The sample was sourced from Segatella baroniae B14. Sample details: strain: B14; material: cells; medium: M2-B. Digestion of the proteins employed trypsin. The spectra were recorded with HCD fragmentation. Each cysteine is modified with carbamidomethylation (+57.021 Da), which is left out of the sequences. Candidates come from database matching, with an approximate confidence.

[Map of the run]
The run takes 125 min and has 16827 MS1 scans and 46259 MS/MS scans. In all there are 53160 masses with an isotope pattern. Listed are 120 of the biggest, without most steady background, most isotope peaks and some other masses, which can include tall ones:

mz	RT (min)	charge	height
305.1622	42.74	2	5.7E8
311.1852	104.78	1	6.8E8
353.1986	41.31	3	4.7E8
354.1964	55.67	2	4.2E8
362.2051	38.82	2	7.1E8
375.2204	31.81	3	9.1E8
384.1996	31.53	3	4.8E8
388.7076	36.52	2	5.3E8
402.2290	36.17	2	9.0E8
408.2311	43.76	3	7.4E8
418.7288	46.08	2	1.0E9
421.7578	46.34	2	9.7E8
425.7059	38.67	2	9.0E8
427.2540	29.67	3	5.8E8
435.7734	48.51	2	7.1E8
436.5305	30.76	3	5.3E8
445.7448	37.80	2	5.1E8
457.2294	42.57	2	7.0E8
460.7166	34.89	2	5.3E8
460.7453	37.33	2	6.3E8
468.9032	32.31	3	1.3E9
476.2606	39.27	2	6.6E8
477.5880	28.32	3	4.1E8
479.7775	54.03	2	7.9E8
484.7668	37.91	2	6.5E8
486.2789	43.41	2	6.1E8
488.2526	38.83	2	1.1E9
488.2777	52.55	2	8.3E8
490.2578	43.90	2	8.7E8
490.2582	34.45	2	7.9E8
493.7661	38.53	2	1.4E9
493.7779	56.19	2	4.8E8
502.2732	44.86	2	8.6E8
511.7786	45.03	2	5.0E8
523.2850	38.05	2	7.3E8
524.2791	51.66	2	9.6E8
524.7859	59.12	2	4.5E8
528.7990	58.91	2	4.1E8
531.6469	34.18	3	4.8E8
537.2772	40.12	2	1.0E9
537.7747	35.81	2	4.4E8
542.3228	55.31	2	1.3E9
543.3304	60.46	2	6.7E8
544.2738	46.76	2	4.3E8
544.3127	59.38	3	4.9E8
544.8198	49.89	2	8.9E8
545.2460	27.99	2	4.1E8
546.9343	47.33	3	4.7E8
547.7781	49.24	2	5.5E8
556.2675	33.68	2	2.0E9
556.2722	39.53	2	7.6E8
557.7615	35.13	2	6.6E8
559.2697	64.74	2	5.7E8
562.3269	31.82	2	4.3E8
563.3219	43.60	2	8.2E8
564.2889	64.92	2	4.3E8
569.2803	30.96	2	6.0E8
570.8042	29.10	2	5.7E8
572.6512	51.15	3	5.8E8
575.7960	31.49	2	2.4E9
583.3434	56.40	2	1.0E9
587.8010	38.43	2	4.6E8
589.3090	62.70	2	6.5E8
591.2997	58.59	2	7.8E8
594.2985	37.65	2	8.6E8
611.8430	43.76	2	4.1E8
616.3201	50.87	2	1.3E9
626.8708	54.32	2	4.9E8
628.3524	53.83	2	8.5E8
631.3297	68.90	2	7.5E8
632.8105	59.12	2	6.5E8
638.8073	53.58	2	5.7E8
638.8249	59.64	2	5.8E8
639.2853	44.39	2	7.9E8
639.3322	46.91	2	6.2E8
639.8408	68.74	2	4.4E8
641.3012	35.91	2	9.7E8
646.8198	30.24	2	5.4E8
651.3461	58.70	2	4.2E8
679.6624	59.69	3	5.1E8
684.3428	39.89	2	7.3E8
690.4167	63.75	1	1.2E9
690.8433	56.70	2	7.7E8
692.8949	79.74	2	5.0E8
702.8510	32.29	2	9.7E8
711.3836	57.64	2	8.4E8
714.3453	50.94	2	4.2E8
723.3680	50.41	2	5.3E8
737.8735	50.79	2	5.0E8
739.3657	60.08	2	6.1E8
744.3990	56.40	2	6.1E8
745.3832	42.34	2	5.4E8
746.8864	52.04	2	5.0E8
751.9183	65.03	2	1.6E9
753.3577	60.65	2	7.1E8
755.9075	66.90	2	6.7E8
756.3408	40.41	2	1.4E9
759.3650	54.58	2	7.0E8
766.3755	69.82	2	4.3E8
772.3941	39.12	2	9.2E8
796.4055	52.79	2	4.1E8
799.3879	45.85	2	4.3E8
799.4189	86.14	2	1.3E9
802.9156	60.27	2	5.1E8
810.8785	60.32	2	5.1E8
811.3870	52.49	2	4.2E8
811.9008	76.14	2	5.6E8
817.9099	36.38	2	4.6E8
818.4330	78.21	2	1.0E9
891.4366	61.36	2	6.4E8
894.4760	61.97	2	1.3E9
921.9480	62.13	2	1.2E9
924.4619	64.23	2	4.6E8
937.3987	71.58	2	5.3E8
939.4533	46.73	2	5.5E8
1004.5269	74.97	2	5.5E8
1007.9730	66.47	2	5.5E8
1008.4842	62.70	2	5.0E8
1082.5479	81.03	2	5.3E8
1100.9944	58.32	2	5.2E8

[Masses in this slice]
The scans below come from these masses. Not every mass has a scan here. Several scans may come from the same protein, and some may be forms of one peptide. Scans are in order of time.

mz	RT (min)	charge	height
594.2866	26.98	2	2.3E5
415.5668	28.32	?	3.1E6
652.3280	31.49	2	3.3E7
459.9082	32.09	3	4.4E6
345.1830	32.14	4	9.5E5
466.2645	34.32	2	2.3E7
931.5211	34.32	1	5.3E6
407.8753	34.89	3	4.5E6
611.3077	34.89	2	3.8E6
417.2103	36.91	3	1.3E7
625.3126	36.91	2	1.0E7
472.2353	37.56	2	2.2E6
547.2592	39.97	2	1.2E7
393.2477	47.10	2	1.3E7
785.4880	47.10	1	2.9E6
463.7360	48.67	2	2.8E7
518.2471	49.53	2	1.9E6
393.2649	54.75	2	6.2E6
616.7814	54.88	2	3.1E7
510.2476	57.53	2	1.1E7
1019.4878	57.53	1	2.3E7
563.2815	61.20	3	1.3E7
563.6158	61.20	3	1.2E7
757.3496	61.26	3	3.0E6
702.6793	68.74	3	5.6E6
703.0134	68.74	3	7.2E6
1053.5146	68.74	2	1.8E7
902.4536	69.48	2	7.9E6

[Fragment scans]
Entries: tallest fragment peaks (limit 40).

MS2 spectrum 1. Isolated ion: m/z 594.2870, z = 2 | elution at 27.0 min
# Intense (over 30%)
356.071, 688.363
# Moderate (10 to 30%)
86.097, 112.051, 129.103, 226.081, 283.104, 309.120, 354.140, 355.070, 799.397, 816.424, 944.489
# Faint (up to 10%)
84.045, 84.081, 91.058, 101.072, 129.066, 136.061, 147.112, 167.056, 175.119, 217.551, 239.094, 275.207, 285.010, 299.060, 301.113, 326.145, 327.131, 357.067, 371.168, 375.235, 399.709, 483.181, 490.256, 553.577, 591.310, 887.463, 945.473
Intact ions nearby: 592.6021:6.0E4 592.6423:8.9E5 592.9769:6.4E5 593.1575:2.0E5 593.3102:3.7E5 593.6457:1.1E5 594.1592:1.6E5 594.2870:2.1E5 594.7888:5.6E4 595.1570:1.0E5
Interpretation: ENGAQPTDTVR
Estimated confidence: 0.99
Protein: Small ribosomal subunit protein bS16 (rpsP, D8DW52, Segatella baroniae)
Interpreted peaks: {"immonium E-H2O": 84.045, "immonium Q": 101.072, "internal-GA": 129.066, "y1": 175.119, "b2-H2O": 226.081, "b3-H2O": 283.104, "b3": 301.113, "b4-H2O": 354.140, "internal-NGAQ": 371.168, "y3": 375.235, "y7-H2O(2+)": 399.709, "b5-NH3": 483.181, "y4": 490.256, "y5": 591.310, "y6": 688.363, "y7-NH3": 799.397, "y7": 816.424, "y8": 887.463, "y9": 944.489}

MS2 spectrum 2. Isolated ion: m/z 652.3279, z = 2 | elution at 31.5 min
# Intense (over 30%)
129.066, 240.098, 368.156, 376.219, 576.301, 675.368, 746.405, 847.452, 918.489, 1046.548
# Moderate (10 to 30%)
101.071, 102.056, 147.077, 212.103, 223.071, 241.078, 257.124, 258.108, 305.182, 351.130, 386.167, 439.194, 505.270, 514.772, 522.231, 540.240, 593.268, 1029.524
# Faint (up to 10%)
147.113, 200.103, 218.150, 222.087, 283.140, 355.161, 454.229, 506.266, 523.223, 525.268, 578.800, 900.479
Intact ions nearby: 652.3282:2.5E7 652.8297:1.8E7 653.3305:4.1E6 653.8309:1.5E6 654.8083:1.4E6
Interpretation: EQQATAVAEASAK
Estimated confidence: 0.99
Protein: Small ribosomal subunit protein bS16 (rpsP, D8DW52, Segatella baroniae)
Interpreted peaks: {"immonium Q": 101.071, "a1": 102.056, "y1": 147.113, "internal-QA": 200.103, "y2": 218.150, "b2-H2O": 240.098, "internal-QQ": 257.124, "b2": 258.108, "y3": 305.182, "b3-H2O": 368.156, "y4": 376.219, "b3": 386.167, "b4-H2O": 439.194, "y11-H2O(2+)": 514.772, "b5-H2O": 540.240, "y6": 576.301, "y12-H2O(2+)": 578.800, "y7": 675.368, "y8": 746.405, "y9": 847.452, "y10-H2O": 900.479, "y10": 918.489, "y11-NH3": 1029.524, "y11": 1046.548}

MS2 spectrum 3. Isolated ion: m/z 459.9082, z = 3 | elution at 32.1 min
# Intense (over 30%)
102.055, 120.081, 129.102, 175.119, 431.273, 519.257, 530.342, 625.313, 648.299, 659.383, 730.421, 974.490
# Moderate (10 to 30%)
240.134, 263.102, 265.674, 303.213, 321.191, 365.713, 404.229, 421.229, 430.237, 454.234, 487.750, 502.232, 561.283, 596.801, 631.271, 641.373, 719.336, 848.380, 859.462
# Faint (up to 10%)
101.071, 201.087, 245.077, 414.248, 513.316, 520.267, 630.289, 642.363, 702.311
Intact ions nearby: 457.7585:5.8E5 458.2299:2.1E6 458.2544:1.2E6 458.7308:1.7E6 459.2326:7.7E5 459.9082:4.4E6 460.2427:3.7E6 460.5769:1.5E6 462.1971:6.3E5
Interpretation: KGAFDEAEVQKR
Estimated confidence: 0.99
Protein: Small ribosomal subunit protein bS16 (rpsP, D8DW52, Segatella baroniae)
Interpreted peaks: {"immonium Q": 101.071, "immonium E": 102.055, "b3-H2O(2+)": 120.081, "y1": 175.119, "internal-EA": 201.087, "b3-NH3": 240.134, "internal-DE": 245.077, "internal-FD": 263.102, "y4(2+)": 265.674, "y2": 303.213, "y5-H2O(2+)": 321.191, "y6(2+)": 365.713, "b4": 404.229, "y3-NH3": 414.248, "y7-H2O(2+)": 421.229, "y7(2+)": 430.237, "y3": 431.273, "parent-NH3(3+)": 454.234, "y8(2+)": 487.750, "b5-NH3": 502.232, "y4-NH3": 513.316, "b5": 519.257, "y4": 530.342, "y9(2+)": 561.283, "y10(2+)": 596.801, "y11(2+)": 625.313, "b6-H2O": 630.289, "b6-NH3": 631.271, "y5-H2O": 641.373, "y5-NH3": 642.363, "b6": 648.299, "y5": 659.383, "b7-NH3": 702.311, "b7": 719.336, "y6": 730.421, "b8": 848.380, "y7": 859.462, "y8": 974.490}

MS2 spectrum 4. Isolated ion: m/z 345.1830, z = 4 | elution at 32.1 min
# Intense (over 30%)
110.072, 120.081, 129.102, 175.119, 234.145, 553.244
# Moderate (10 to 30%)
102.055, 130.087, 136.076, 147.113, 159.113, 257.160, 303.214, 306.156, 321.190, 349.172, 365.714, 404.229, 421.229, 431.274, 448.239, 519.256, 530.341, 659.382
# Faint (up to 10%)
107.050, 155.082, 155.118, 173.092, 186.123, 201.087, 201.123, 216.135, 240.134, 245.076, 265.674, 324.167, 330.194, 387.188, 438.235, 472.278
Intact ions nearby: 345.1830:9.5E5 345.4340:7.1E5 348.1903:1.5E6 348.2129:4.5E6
The same neutral mass as scan 3, in a different charge state and at about the same time. Shared peaks include that scan's b5, y1, y2, y3, y4, y4(2+), y5 and y6(2+).
Interpretation: KGAFDEAEVQKR
Estimated confidence: 0.99
Protein: Small ribosomal subunit protein bS16 (rpsP, D8DW52, Segatella baroniae)
Interpreted peaks: {"immonium E": 102.055, "b3-H2O(2+)": 120.081, "internal-EA-CO": 173.092, "y1": 175.119, "b2": 186.123, "internal-EA": 201.087, "b3-NH3": 240.134, "internal-DE": 245.076, "b3": 257.160, "y4(2+)": 265.674, "y2": 303.214, "y5-H2O(2+)": 321.190, "y5(2+)": 330.194, "y6(2+)": 365.714, "b4": 404.229, "y7-H2O(2+)": 421.229, "y3": 431.274, "b5": 519.256, "y4": 530.341, "y5": 659.382}

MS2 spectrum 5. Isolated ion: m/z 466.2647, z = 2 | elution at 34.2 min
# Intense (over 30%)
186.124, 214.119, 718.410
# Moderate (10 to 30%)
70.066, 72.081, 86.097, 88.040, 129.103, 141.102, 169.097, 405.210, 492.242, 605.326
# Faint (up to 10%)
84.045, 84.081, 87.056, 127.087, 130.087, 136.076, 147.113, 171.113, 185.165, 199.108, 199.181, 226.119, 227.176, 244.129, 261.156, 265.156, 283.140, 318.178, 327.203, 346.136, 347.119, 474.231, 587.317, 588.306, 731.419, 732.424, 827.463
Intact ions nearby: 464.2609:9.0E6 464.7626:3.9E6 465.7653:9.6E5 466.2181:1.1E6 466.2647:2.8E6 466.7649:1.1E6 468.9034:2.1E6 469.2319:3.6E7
Interpretation: NVILSSGNK
Estimated confidence: 0.99
Protein: Peptidase, M16 family (PBR_1208, D8DZ96, Segatella baroniae)
Interpreted peaks: {"immonium V": 72.081, "immonium K-NH3": 84.081, "immonium L/I": 86.097, "a1": 87.056, "y1-H2O": 129.103, "y1-NH3": 130.087, "y1": 147.113, "a2": 186.124, "internal-IL-CO": 199.181, "b2": 214.119, "internal-IL": 227.176, "y2-NH3": 244.129, "y2": 261.156, "y3": 318.178, "b3": 327.203, "internal-SSGN": 346.136, "y4": 405.210, "y5-H2O": 474.231, "y5": 492.242, "y6-H2O": 587.317, "y6": 605.326, "y7": 718.410}

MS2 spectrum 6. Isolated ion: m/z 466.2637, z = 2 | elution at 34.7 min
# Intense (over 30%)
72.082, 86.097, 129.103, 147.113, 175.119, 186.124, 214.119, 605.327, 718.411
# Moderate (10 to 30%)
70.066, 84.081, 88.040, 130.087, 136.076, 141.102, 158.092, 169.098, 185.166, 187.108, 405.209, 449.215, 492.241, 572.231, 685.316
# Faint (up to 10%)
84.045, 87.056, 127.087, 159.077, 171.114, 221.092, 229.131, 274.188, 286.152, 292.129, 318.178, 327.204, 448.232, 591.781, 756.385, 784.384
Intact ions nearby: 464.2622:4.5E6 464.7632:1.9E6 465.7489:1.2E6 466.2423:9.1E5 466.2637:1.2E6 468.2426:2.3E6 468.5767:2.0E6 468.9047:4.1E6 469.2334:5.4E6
The same precursor as scan 5 and at about the same time. Shared peaks include that scan's b2, b3, y1, y3, y4, y5, y6 and y7.
Interpretation: NVILSSGNK
Estimated confidence: 0.99
Protein: Peptidase, M16 family (PBR_1208, D8DZ96, Segatella baroniae)
Interpreted peaks: {"immonium V": 72.082, "immonium K-NH3": 84.081, "immonium L/I": 86.097, "a1": 87.056, "y1-H2O": 129.103, "y1-NH3": 130.087, "y1": 147.113, "a2": 186.124, "b2": 214.119, "y3": 318.178, "b3": 327.204, "y4": 405.209, "y5": 492.241, "y6": 605.327, "y7": 718.411}

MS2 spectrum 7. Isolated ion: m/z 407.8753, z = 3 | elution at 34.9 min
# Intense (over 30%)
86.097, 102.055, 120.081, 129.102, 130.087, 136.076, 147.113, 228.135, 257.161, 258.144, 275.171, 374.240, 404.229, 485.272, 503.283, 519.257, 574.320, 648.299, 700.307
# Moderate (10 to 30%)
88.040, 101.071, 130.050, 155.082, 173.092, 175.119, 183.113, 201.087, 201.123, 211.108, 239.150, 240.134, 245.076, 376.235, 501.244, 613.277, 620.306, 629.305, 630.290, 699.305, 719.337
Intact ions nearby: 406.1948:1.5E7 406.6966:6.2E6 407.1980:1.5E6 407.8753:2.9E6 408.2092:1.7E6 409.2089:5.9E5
Compared with scan 3, the neutral mass is about 156.10 Da lighter. Recurring here: that scan's b4, b5, b6 and b7. Moved by the same mass: that scan's y2 to 147.113 (y1 here), y3 to 275.171 (y2 here), y4 to 374.240 (y3 here), y5 to 503.283 (y4 here), y6 to 574.320 (y5 here).
Interpretation: KGAFDEAEVQK
Estimated confidence: 0.99
Protein: Small ribosomal subunit protein bS16 (rpsP, D8DW52, Segatella baroniae)
Interpreted peaks: {"immonium D": 88.040, "immonium Q": 101.071, "immonium E": 102.055, "b3-H2O(2+)": 120.081, "y1-H2O": 129.102, "y1-NH3": 130.087, "y1": 147.113, "internal-EA-CO": 173.092, "internal-EA": 201.087, "internal-VQ": 228.135, "b3-H2O": 239.150, "b3-NH3": 240.134, "internal-DE": 245.076, "b3": 257.161, "y2-NH3": 258.144, "y2": 275.171, "y3": 374.240, "a4": 376.235, "b4": 404.229, "y4-H2O": 485.272, "b5-H2O": 501.244, "y4": 503.283, "b5": 519.257, "y5": 574.320, "a6": 620.306, "b6-H2O": 630.290, "b6": 648.299, "b7": 719.337}

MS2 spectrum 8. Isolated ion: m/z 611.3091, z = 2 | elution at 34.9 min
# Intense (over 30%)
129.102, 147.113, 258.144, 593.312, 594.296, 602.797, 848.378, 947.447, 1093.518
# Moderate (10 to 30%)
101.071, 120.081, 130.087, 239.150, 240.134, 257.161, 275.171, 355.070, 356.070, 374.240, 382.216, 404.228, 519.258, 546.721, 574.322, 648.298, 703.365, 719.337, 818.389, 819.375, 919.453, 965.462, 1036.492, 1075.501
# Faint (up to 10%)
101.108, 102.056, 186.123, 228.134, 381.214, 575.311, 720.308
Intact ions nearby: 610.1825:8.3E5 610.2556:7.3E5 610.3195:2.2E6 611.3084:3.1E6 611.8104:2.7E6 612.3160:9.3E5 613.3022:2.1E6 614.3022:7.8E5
Same neutral mass as scan 7, at another charge and at about the same time. Shared peaks include that scan's b4, b5, b6, b7, y1, y2, y3 and y5.
Interpretation: KGAFDEAEVQK
Estimated confidence: 0.99
Protein: Small ribosomal subunit protein bS16 (rpsP, D8DW52, Segatella baroniae)
Interpreted peaks: {"immonium Q": 101.071, "a1": 101.108, "immonium E": 102.056, "immonium F": 120.081, "y1-H2O": 129.102, "y1-NH3": 130.087, "y1": 147.113, "b2": 186.123, "internal-VQ": 228.134, "b3-H2O": 239.150, "b3-NH3": 240.134, "b3": 257.161, "y2-NH3": 258.144, "y2": 275.171, "y3": 374.240, "b4": 404.228, "b5": 519.258, "y5": 574.322, "parent-NH3(2+)": 602.797, "b6": 648.298, "y6": 703.365, "b7": 719.337, "y7": 818.389, "b8": 848.378, "a9": 919.453, "b9": 947.447, "y8": 965.462, "y9": 1036.492, "b10": 1075.501, "y10": 1093.518}

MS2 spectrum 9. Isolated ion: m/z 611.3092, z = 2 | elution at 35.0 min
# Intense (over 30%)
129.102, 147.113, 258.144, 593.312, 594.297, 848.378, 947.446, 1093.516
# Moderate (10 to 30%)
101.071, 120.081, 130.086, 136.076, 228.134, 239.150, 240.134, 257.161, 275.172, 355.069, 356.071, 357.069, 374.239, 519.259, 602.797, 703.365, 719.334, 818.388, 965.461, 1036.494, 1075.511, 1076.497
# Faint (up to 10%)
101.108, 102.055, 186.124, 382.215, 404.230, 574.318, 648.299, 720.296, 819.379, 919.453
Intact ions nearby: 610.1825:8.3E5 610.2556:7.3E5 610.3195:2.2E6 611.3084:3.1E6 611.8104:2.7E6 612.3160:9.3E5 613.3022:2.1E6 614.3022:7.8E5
The same precursor as scan 8 and at about the same time. Shared peaks include scan 8's y2, y3, y5, y6, y7, y8, y9 and y10.
Interpretation: KGAFDEAEVQK
Estimated confidence: 0.99
Protein: Small ribosomal subunit protein bS16 (rpsP, D8DW52, Segatella baroniae)
Interpreted peaks: {"immonium Q": 101.071, "a1": 101.108, "immonium E": 102.055, "immonium F": 120.081, "y1-H2O": 129.102, "y1-NH3": 130.086, "y1": 147.113, "b2": 186.124, "internal-VQ": 228.134, "b3-H2O": 239.150, "b3-NH3": 240.134, "b3": 257.161, "y2-NH3": 258.144, "y2": 275.172, "y3": 374.239, "b4": 404.230, "b5": 519.259, "y5": 574.318, "parent-NH3(2+)": 602.797, "b6": 648.299, "y6": 703.365, "b7": 719.334, "y7": 818.388, "b8": 848.378, "a9": 919.453, "b9": 947.446, "y8": 965.461, "y9": 1036.494, "b10": 1075.511, "y10-NH3": 1076.497, "y10": 1093.516}

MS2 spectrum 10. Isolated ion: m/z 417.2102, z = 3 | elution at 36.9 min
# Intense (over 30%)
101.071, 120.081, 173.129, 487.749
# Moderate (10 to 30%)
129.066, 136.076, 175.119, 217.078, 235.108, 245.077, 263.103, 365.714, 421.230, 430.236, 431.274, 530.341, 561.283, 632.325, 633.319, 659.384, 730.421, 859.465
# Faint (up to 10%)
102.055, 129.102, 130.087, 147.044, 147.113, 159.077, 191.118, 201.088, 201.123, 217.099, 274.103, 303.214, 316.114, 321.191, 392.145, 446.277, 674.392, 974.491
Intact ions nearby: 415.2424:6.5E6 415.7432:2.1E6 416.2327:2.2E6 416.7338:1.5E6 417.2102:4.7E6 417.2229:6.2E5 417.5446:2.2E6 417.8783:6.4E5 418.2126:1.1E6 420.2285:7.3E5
Relative to scan 3, the neutral mass is about 128.09 Da lighter. The peaks in common include scan 3's y5, y6, y6(2+), y7, y7(2+), y8, y8(2+) and y9(2+).
Interpretation: GAFDEAEVQKR
Estimated confidence: 0.99
Protein: Small ribosomal subunit protein bS16 (rpsP, D8DW52, Segatella baroniae)
Interpreted peaks: {"a2": 101.071, "immonium E": 102.055, "immonium F": 120.081, "b2": 129.066, "y1": 175.119, "internal-EA": 201.088, "internal-FD-CO": 235.108, "internal-DE": 245.077, "internal-FD": 263.103, "y2": 303.214, "internal-DEA": 316.114, "y5-H2O(2+)": 321.191, "y6(2+)": 365.714, "internal-FDE": 392.145, "y7-H2O(2+)": 421.230, "y7(2+)": 430.236, "y3": 431.274, "y8(2+)": 487.749, "y4": 530.341, "y9(2+)": 561.283, "y5": 659.384, "y6": 730.421, "y7": 859.465, "y8": 974.491}

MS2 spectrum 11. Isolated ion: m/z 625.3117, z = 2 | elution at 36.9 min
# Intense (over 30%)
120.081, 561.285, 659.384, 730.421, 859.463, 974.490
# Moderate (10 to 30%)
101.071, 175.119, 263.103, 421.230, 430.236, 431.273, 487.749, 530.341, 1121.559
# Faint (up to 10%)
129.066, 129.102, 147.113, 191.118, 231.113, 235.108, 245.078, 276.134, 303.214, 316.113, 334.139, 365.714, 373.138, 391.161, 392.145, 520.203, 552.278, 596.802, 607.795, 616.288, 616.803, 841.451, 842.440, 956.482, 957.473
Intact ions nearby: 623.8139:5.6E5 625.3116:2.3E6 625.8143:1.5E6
The same neutral mass as scan 10, at another charge and at about the same time. Recurring here: scan 10's y5, y6, y6(2+), y7, y7(2+), y8, y8(2+) and y9(2+).
Interpretation: GAFDEAEVQKR
Estimated confidence: 0.99
Protein: Small ribosomal subunit protein bS16 (rpsP, D8DW52, Segatella baroniae)
Interpreted peaks: {"a2": 101.071, "immonium F": 120.081, "b2": 129.066, "y1": 175.119, "internal-FD-CO": 235.108, "internal-DE": 245.078, "internal-FD": 263.103, "b3": 276.134, "y2": 303.214, "internal-DEA": 316.113, "internal-AFD": 334.139, "y6(2+)": 365.714, "b4": 391.161, "internal-FDE": 392.145, "y7-H2O(2+)": 421.230, "y7(2+)": 430.236, "y3": 431.273, "y8(2+)": 487.749, "b5": 520.203, "y4": 530.341, "y9-H2O(2+)": 552.278, "y9(2+)": 561.285, "y10(2+)": 596.802, "parent-NH3(2+)": 616.803, "y5": 659.384, "y6": 730.421, "y7-H2O": 841.451, "y7-NH3": 842.440, "y7": 859.463, "y8-H2O": 956.482, "y8-NH3": 957.473, "y8": 974.490, "y9": 1121.559}

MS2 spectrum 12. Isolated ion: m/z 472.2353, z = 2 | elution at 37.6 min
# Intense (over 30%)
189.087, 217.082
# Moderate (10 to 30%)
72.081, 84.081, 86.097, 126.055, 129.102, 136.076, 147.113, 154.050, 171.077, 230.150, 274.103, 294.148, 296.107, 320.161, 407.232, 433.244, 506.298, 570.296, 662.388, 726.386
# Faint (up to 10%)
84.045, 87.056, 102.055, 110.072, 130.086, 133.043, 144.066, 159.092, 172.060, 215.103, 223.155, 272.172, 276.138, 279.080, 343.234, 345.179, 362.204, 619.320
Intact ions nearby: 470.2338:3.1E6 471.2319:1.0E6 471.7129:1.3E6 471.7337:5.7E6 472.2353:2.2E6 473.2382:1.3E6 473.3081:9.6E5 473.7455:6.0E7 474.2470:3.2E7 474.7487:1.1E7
Interpretation: SEGVYLM[Oxidation]K isolated at M+1
Estimated confidence: 0.99
Protein: Small ribosomal subunit protein bS16 (rpsP, D8DW52, Segatella baroniae)
Interpreted peaks: {"immonium V": 72.081, "immonium E-H2O": 84.045, "immonium K-NH3": 84.081, "immonium L/I": 86.097, "immonium E": 102.055, "y1-H2O": 129.102, "y1-NH3": 130.086, "immonium Y": 136.076, "y1": 147.113, "a2": 189.087, "b2": 217.082, "y2-CH4SO": 230.150, "b3": 274.103, "y2-H2O": 276.138, "y2": 294.148, "internal-GVY": 320.161, "y3-CH4SO": 343.234, "y3": 407.232, "internal-GVYL": 433.244, "y4-CH4SO": 506.298, "y4": 570.296, "y6-CH4SO": 662.388, "y6": 726.386}

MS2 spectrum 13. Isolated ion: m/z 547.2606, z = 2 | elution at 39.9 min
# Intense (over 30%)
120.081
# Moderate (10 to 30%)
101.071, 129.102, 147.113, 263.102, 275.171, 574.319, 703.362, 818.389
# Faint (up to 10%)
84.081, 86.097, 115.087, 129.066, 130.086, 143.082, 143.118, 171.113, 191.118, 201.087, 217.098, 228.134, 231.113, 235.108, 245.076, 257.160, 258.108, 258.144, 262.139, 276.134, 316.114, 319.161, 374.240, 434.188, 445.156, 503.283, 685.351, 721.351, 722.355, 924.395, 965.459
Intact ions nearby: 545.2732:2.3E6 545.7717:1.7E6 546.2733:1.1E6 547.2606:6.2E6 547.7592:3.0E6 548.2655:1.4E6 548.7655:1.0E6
Against scan 8, the neutral mass is about 128.10 Da lighter. Recurring here: that scan's y1, y2, y3, y5, y6, y7 and y8. Moved by the same mass: scan 8's b3 to 129.066 (b2 here), b4 to 276.134 (b3 here).
Interpretation: GAFDEAEVQK
Estimated confidence: 0.99
Protein: Small ribosomal subunit protein bS16 (rpsP, D8DW52, Segatella baroniae)
Interpreted peaks: {"immonium K-NH3": 84.081, "a2": 101.071, "immonium F": 120.081, "b2": 129.066, "y1-H2O": 129.102, "y1-NH3": 130.086, "y1": 147.113, "internal-EA": 201.087, "internal-VQ": 228.134, "internal-FD-CO": 235.108, "internal-DE": 245.076, "y2-H2O": 257.160, "y2-NH3": 258.144, "internal-FD": 263.102, "y2": 275.171, "b3": 276.134, "internal-DEA": 316.114, "y3": 374.240, "internal-DEAE": 445.156, "y4": 503.283, "y5": 574.319, "y6-H2O": 685.351, "y6": 703.362, "y7": 818.389, "y8": 965.459}

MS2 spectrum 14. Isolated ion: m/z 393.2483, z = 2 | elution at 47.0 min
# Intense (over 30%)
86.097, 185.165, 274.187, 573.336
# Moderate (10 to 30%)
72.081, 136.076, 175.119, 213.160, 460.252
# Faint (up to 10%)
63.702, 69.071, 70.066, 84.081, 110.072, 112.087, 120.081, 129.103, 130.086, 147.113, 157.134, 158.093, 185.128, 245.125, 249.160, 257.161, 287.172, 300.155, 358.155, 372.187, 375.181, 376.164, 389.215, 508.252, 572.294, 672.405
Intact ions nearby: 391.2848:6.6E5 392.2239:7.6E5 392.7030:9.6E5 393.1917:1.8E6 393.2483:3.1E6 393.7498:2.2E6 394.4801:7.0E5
Interpretation: IVIADVR
Estimated confidence: 0.99
Protein: Small ribosomal subunit protein bS16 (rpsP, D8DW52, Segatella baroniae)
Interpreted peaks: {"immonium V": 72.081, "immonium L/I": 86.097, "immonium R-NH3": 112.087, "internal-IA-CO": 157.134, "y1-NH3": 158.093, "y1": 175.119, "internal-IA": 185.128, "a2": 185.165, "b2": 213.160, "y2-NH3": 257.161, "y2": 274.187, "y5(2+)": 287.172, "internal-IAD": 300.155, "y3-NH3": 372.187, "y3": 389.215, "y4": 460.252, "y5": 573.336, "y6": 672.405}

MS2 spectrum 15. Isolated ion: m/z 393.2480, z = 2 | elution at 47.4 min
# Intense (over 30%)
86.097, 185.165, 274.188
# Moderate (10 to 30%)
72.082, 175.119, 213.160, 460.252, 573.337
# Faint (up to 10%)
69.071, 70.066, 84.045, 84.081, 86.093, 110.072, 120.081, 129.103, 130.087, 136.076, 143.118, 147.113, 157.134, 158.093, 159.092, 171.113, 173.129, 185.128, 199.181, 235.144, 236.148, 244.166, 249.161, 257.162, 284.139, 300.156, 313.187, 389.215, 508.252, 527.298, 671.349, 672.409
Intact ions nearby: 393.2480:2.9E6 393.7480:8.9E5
Same precursor as scan 14 and at about the same time. The peaks in common include that scan's b2, y1, y2, y3, y4, y5 and y6.
Interpretation: IVIADVR
Estimated confidence: 0.99
Protein: Small ribosomal subunit protein bS16 (rpsP, D8DW52, Segatella baroniae)
Interpreted peaks: {"immonium V": 72.082, "immonium L/I": 86.097, "internal-IA-CO": 157.134, "y1-NH3": 158.093, "y1": 175.119, "internal-IA": 185.128, "a2": 185.165, "b2": 213.160, "y2-NH3": 257.162, "y2": 274.188, "internal-IAD": 300.156, "y3": 389.215, "y4": 460.252, "y5": 573.337, "y6": 672.409}

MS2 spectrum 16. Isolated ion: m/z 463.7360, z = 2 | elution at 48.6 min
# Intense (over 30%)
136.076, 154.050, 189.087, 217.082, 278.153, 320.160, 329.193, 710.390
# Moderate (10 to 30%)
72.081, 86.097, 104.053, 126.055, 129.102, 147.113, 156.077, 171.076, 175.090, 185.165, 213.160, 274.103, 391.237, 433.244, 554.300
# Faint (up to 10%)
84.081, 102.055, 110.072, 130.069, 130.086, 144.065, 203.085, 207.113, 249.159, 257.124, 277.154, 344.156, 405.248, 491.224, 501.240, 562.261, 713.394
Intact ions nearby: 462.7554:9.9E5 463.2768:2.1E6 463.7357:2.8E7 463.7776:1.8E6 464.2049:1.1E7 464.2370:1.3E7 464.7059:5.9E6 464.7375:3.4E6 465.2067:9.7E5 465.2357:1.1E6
Interpretation: SEGVYLMK
Estimated confidence: 0.99
Protein: Small ribosomal subunit protein bS16 (rpsP, D8DW52, Segatella baroniae)
Interpreted peaks: {"immonium V": 72.081, "immonium K-NH3": 84.081, "immonium L/I": 86.097, "immonium E": 102.055, "immonium M": 104.053, "y1-H2O": 129.102, "y1-NH3": 130.086, "immonium Y": 136.076, "y1": 147.113, "a2": 189.087, "b2": 217.082, "internal-YL-CO": 249.159, "b3": 274.103, "internal-YL": 277.154, "y2": 278.153, "internal-GVY": 320.160, "y3": 391.237, "internal-GVYL": 433.244, "y4": 554.300, "y6": 710.390}

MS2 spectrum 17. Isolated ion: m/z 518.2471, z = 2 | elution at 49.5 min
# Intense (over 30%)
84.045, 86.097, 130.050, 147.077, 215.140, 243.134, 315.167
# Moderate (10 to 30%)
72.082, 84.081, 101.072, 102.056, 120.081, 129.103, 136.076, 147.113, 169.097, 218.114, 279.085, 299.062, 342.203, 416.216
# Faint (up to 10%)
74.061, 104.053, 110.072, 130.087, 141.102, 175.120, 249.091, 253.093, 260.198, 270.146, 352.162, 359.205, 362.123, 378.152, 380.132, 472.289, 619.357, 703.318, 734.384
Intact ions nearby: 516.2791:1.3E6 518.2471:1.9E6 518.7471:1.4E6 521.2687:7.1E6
Interpretation: IEVMM[Oxidation]TPAQ
Estimated confidence: 0.60
Next best: IEVM[Oxidation]MTPAQ (0.40)
Too few site-determining ions to place the modification firmly.
Protein: Peptidase, M16 family (PBR_1208, D8DZ96, Segatella baroniae)
Interpreted peaks (top candidate): {"immonium V": 72.082, "immonium T": 74.061, "immonium E-H2O": 84.045, "immonium L/I": 86.097, "immonium Q": 101.072, "immonium E": 102.056, "immonium M": 104.053, "y1-NH3": 130.050, "internal-PA-CO": 141.102, "y1": 147.077, "internal-PA": 169.097, "a2": 215.140, "y2": 218.114, "b2": 243.134, "internal-M[Oxidation]T": 249.091, "internal-TPA": 270.146, "internal-MM[Oxidation]": 279.085, "y3": 315.167, "b3": 342.203, "internal-MM[Oxidation]T-H2O": 362.123, "internal-VMM[Oxidation]": 378.152, "internal-MM[Oxidation]T": 380.132, "y4": 416.216, "b6-H2O": 703.318}

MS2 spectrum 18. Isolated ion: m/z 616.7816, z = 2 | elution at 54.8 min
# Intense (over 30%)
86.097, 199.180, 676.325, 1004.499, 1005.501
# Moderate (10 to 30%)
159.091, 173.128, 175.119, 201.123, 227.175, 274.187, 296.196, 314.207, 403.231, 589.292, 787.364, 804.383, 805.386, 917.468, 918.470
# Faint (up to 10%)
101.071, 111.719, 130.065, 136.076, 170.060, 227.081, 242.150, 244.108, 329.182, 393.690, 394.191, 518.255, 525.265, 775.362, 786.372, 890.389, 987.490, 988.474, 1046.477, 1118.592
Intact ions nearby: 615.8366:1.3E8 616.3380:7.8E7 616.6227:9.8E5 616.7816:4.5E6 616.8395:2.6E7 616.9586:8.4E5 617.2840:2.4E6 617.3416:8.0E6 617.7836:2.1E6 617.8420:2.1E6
Interpretation: WGVDSYTNYK
Estimated confidence: 0.90
Protein: Peptidase, M16 family (PBR_1208, D8DZ96, Segatella baroniae)
Interpreted peaks: {"immonium Y": 136.076, "immonium W": 159.091, "b2": 244.108, "y4": 525.265, "y6": 775.362, "y7": 890.389, "y9": 1046.477}
Probable second peptide in the scan: LISLQSADEVR [z=2] - y1 175.119, b2 227.175, y2 274.187, b3 314.207, y3 403.231, y4 518.255, y5 589.292, y6 676.325, y7 804.383, y8 917.468, y9 1004.499

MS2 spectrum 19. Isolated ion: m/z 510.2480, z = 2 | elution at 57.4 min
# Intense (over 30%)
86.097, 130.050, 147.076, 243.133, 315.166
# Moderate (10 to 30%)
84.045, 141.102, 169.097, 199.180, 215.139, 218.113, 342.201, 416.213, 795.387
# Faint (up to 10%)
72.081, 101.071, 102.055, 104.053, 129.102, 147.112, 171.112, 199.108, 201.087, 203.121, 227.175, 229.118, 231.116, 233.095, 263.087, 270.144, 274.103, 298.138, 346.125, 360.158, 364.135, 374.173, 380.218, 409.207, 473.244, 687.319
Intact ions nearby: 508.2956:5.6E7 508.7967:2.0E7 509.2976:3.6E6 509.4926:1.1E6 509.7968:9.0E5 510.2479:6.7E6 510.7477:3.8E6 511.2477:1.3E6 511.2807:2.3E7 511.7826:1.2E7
Interpretation: IEVMMTPAQ
Estimated confidence: 0.99
Protein: Peptidase, M16 family (PBR_1208, D8DZ96, Segatella baroniae)
Interpreted peaks: {"immonium V": 72.081, "immonium E-H2O": 84.045, "immonium L/I": 86.097, "immonium Q": 101.071, "immonium E": 102.055, "immonium M": 104.053, "y1-NH3": 130.050, "internal-PA-CO": 141.102, "y1": 147.076, "internal-PA": 169.097, "internal-TP-CO": 171.112, "internal-TP": 199.108, "y2-NH3": 201.087, "internal-VM-CO": 203.121, "a2": 215.139, "y2": 218.113, "internal-EV": 229.118, "internal-VM": 231.116, "internal-MT": 233.095, "b2": 243.133, "internal-MM": 263.087, "internal-TPA": 270.144, "y3-NH3": 298.138, "y3": 315.166, "b3": 342.201, "internal-MMT-H2O": 346.125, "internal-EVM": 360.158, "internal-MMT": 364.135, "y4": 416.213, "b4": 473.244, "b6-H2O": 687.319}

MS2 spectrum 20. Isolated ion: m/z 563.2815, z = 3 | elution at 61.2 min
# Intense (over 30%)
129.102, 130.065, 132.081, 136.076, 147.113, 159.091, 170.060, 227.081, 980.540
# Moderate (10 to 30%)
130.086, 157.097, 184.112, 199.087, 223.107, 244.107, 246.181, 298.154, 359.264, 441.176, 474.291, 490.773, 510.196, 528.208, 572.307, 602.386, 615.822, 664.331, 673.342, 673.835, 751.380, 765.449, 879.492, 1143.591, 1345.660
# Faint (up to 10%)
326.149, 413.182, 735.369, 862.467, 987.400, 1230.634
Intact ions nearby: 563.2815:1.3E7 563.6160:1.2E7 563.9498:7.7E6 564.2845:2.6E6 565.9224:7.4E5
Relative to scan 18, the neutral mass is about 455.27 Da heavier. Shared peaks include that scan's b2. Shifted by that mass: that scan's y4 to 980.540 (y8 here), y6 to 1230.634 (y10 here), y7 to 1345.660 (y11 here).
Interpretation: WGVDSYTNYKDIVK
Estimated confidence: 0.99
Protein: Peptidase, M16 family (PBR_1208, D8DZ96, Segatella baroniae)
Interpreted peaks: {"y1-H2O": 129.102, "y1-NH3": 130.086, "immonium Y": 136.076, "y1": 147.113, "internal-GV": 157.097, "immonium W": 159.091, "b2": 244.107, "y2": 246.181, "y3": 359.264, "y4": 474.291, "y8(2+)": 490.773, "y9(2+)": 572.307, "y5": 602.386, "y10(2+)": 615.822, "y11-H2O(2+)": 664.331, "y13(2+)": 751.380, "y6": 765.449, "y7-NH3": 862.467, "y7": 879.492, "y8": 980.540, "y10": 1230.634, "y11": 1345.660}

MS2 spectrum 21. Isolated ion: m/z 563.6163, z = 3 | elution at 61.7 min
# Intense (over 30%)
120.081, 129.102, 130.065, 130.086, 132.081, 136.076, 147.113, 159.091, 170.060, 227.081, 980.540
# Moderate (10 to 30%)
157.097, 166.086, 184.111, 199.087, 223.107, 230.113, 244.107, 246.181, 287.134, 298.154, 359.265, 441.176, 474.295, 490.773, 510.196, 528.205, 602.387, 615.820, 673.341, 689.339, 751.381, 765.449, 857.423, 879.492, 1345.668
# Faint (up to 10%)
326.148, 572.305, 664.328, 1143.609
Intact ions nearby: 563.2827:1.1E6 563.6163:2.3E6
Interpretation: WGVDSYTNYKDIVK isolated at M+1
Estimated confidence: 0.99
Protein: Peptidase, M16 family (PBR_1208, D8DZ96, Segatella baroniae)
Interpreted peaks: {"y1-H2O": 129.102, "y1-NH3": 130.086, "immonium Y": 136.076, "y1": 147.113, "internal-GV": 157.097, "immonium W": 159.091, "b2": 244.107, "y2": 246.181, "y3": 359.265, "y4": 474.295, "y8(2+)": 490.773, "y9(2+)": 572.305, "y5": 602.387, "y10(2+)": 615.820, "y11-H2O(2+)": 664.328, "y11(2+)": 673.341, "y13(2+)": 751.381, "y6": 765.449, "y7": 879.492, "y8": 980.540, "y9": 1143.609, "y11": 1345.668}

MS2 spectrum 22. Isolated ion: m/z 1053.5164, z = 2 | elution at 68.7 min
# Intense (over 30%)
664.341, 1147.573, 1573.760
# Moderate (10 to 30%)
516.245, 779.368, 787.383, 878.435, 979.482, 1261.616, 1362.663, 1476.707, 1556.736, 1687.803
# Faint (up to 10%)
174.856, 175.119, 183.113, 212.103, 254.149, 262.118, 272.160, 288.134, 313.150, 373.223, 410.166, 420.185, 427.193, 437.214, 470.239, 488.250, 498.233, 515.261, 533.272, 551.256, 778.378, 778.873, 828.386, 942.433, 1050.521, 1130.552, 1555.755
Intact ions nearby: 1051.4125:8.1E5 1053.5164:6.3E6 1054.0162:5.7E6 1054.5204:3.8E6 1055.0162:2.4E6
Interpretation: IGTFNPNTNPATVDLNFDR
Estimated confidence: 0.99
Protein: Small ribosomal subunit protein bS16 (rpsP, D8DW52, Segatella baroniae)
Interpreted peaks: {"y1": 175.119, "internal-NP": 212.103, "b3-H2O": 254.149, "internal-FN": 262.118, "b3": 272.160, "internal-PNT": 313.150, "y3-NH3": 420.185, "internal-NPNT": 427.193, "y3": 437.214, "b5-H2O": 515.261, "b5-NH3": 516.245, "b5": 533.272, "y4": 551.256, "y5": 664.341, "y14-H2O(2+)": 778.378, "y14-NH3(2+)": 778.873, "y6": 779.368, "y14(2+)": 787.383, "b8-NH3": 828.386, "y7": 878.435, "b9-NH3": 942.433, "y8": 979.482, "y9": 1050.521, "y10-NH3": 1130.552, "y10": 1147.573, "y11": 1261.616, "y12": 1362.663, "y13": 1476.707, "y14-NH3": 1556.736, "y14": 1573.760, "y15": 1687.803}

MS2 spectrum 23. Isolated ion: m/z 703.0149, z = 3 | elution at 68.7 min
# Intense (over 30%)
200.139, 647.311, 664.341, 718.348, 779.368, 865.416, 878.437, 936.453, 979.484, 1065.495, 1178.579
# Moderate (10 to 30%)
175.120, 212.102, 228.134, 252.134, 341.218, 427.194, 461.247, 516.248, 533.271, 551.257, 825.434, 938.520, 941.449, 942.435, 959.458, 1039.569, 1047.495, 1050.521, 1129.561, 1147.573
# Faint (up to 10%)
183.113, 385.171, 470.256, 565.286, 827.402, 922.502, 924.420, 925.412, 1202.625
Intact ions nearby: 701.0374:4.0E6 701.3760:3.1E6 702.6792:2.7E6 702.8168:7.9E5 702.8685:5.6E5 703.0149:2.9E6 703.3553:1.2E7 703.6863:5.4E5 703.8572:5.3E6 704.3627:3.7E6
Interpretation: IGTFNPNTNPATVDLNFDR isolated at M+1
Estimated confidence: 0.99
Protein: Small ribosomal subunit protein bS16 (rpsP, D8DW52, Segatella baroniae)
Interpreted peaks: {"y1": 175.120, "internal-LN-CO": 200.139, "internal-NP": 212.102, "internal-LN": 228.134, "internal-NPNT": 427.194, "b5-NH3": 516.248, "b5": 533.271, "y4": 551.257, "y10-H2O(2+)": 565.286, "y5-NH3": 647.311, "y5": 664.341, "y6": 779.368, "b8-H2O": 827.402, "y7": 878.437, "b9-H2O": 941.449, "b9-NH3": 942.435, "b9": 959.458, "y8": 979.484, "y9": 1050.521, "y10-H2O": 1129.561, "y10": 1147.573}

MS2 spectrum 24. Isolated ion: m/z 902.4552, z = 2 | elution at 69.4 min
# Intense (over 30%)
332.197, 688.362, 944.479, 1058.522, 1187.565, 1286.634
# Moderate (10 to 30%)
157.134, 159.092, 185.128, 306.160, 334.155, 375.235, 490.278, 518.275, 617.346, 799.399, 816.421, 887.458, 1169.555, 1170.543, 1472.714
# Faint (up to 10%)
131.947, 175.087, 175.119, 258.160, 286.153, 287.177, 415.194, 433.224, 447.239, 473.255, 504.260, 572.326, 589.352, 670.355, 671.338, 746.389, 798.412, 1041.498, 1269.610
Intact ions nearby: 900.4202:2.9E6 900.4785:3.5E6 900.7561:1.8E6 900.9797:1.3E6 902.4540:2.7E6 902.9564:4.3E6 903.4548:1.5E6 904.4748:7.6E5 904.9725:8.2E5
Compared with scan 1, this peptide measures about 616.34 Da heavier. Shared peaks include scan 1's y1, y3, y6, y7, y8 and y9.
Interpretation: ALFWVENGAQPTDTVR
Estimated confidence: 0.99
Protein: Small ribosomal subunit protein bS16 (rpsP, D8DW52, Segatella baroniae)
Interpreted peaks: {"a2": 157.134, "immonium W": 159.092, "y1": 175.119, "b2": 185.128, "internal-WV-CO": 258.160, "internal-WV": 286.153, "internal-FW-CO": 306.160, "b3": 332.197, "internal-FW": 334.155, "y3": 375.235, "internal-FWV": 433.224, "internal-LFW": 447.239, "a4": 490.278, "b4": 518.275, "a5": 589.352, "b5": 617.346, "y6-H2O": 670.355, "y6-NH3": 671.338, "y6": 688.362, "b6": 746.389, "y7-H2O": 798.412, "y7-NH3": 799.399, "y7": 816.421, "y8": 887.458, "y9": 944.479, "y10-NH3": 1041.498, "y10": 1058.522, "y11-H2O": 1169.555, "y11-NH3": 1170.543, "y11": 1187.565, "y12-NH3": 1269.610, "y12": 1286.634, "y13": 1472.714}

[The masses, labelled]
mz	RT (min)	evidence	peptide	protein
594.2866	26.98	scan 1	ENGAQPTDTVR	rpsP
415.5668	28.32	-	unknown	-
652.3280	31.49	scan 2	EQQATAVAEASAK	rpsP
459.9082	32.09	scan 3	KGAFDEAEVQKR	rpsP
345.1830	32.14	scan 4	KGAFDEAEVQKR	rpsP
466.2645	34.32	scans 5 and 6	NVILSSGNK	Peptidase, M16 family (D8DZ96)
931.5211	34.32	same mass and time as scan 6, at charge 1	NVILSSGNK	Peptidase, M16 family (D8DZ96)
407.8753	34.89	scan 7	KGAFDEAEVQK	rpsP
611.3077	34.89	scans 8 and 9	KGAFDEAEVQK	rpsP
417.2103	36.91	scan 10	GAFDEAEVQKR	rpsP
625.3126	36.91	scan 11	GAFDEAEVQKR	rpsP
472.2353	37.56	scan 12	SEGVYLM[Oxidation]K isolated at M+1	rpsP
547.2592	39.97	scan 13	GAFDEAEVQK	rpsP
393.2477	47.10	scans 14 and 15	IVIADVR	rpsP
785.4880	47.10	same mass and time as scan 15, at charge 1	IVIADVR	rpsP
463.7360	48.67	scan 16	SEGVYLMK	rpsP
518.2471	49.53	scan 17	IEVMM[Oxidation]TPAQ (site uncertain)	Peptidase, M16 family (D8DZ96)
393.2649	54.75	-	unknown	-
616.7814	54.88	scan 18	WGVDSYTNYK	Peptidase, M16 family (D8DZ96)
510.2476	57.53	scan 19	IEVMMTPAQ	Peptidase, M16 family (D8DZ96)
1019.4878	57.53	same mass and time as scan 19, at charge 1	IEVMMTPAQ	Peptidase, M16 family (D8DZ96)
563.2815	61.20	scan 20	WGVDSYTNYKDIVK	Peptidase, M16 family (D8DZ96)
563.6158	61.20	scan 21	WGVDSYTNYKDIVK isolated at M+1	Peptidase, M16 family (D8DZ96)
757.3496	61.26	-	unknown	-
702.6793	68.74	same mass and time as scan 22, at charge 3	IGTFNPNTNPATVDLNFDR	rpsP
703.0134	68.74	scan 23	IGTFNPNTNPATVDLNFDR isolated at M+1	rpsP
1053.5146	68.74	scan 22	IGTFNPNTNPATVDLNFDR	rpsP
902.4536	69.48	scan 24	ALFWVENGAQPTDTVR	rpsP

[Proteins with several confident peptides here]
- Scans 1, 2, 3, 4, 7, 8, 9, 10, 11, 12, 13, 14, 15, 16, 22, 23 and 24: 10 peptides of Small ribosomal subunit protein bS16 (rpsP, D8DW52, Segatella baroniae). These scans cover residues 20-26, 37-71, 76-83, 91-102 and 111-123 of its 178 residues.
- Scans 5, 6, 17, 18, 19, 20 and 21: 4 peptides of Peptidase, M16 family (PBR_1208, D8DZ96, Segatella baroniae). These scans cover residues 899-912 and 925-942 of its 942 residues.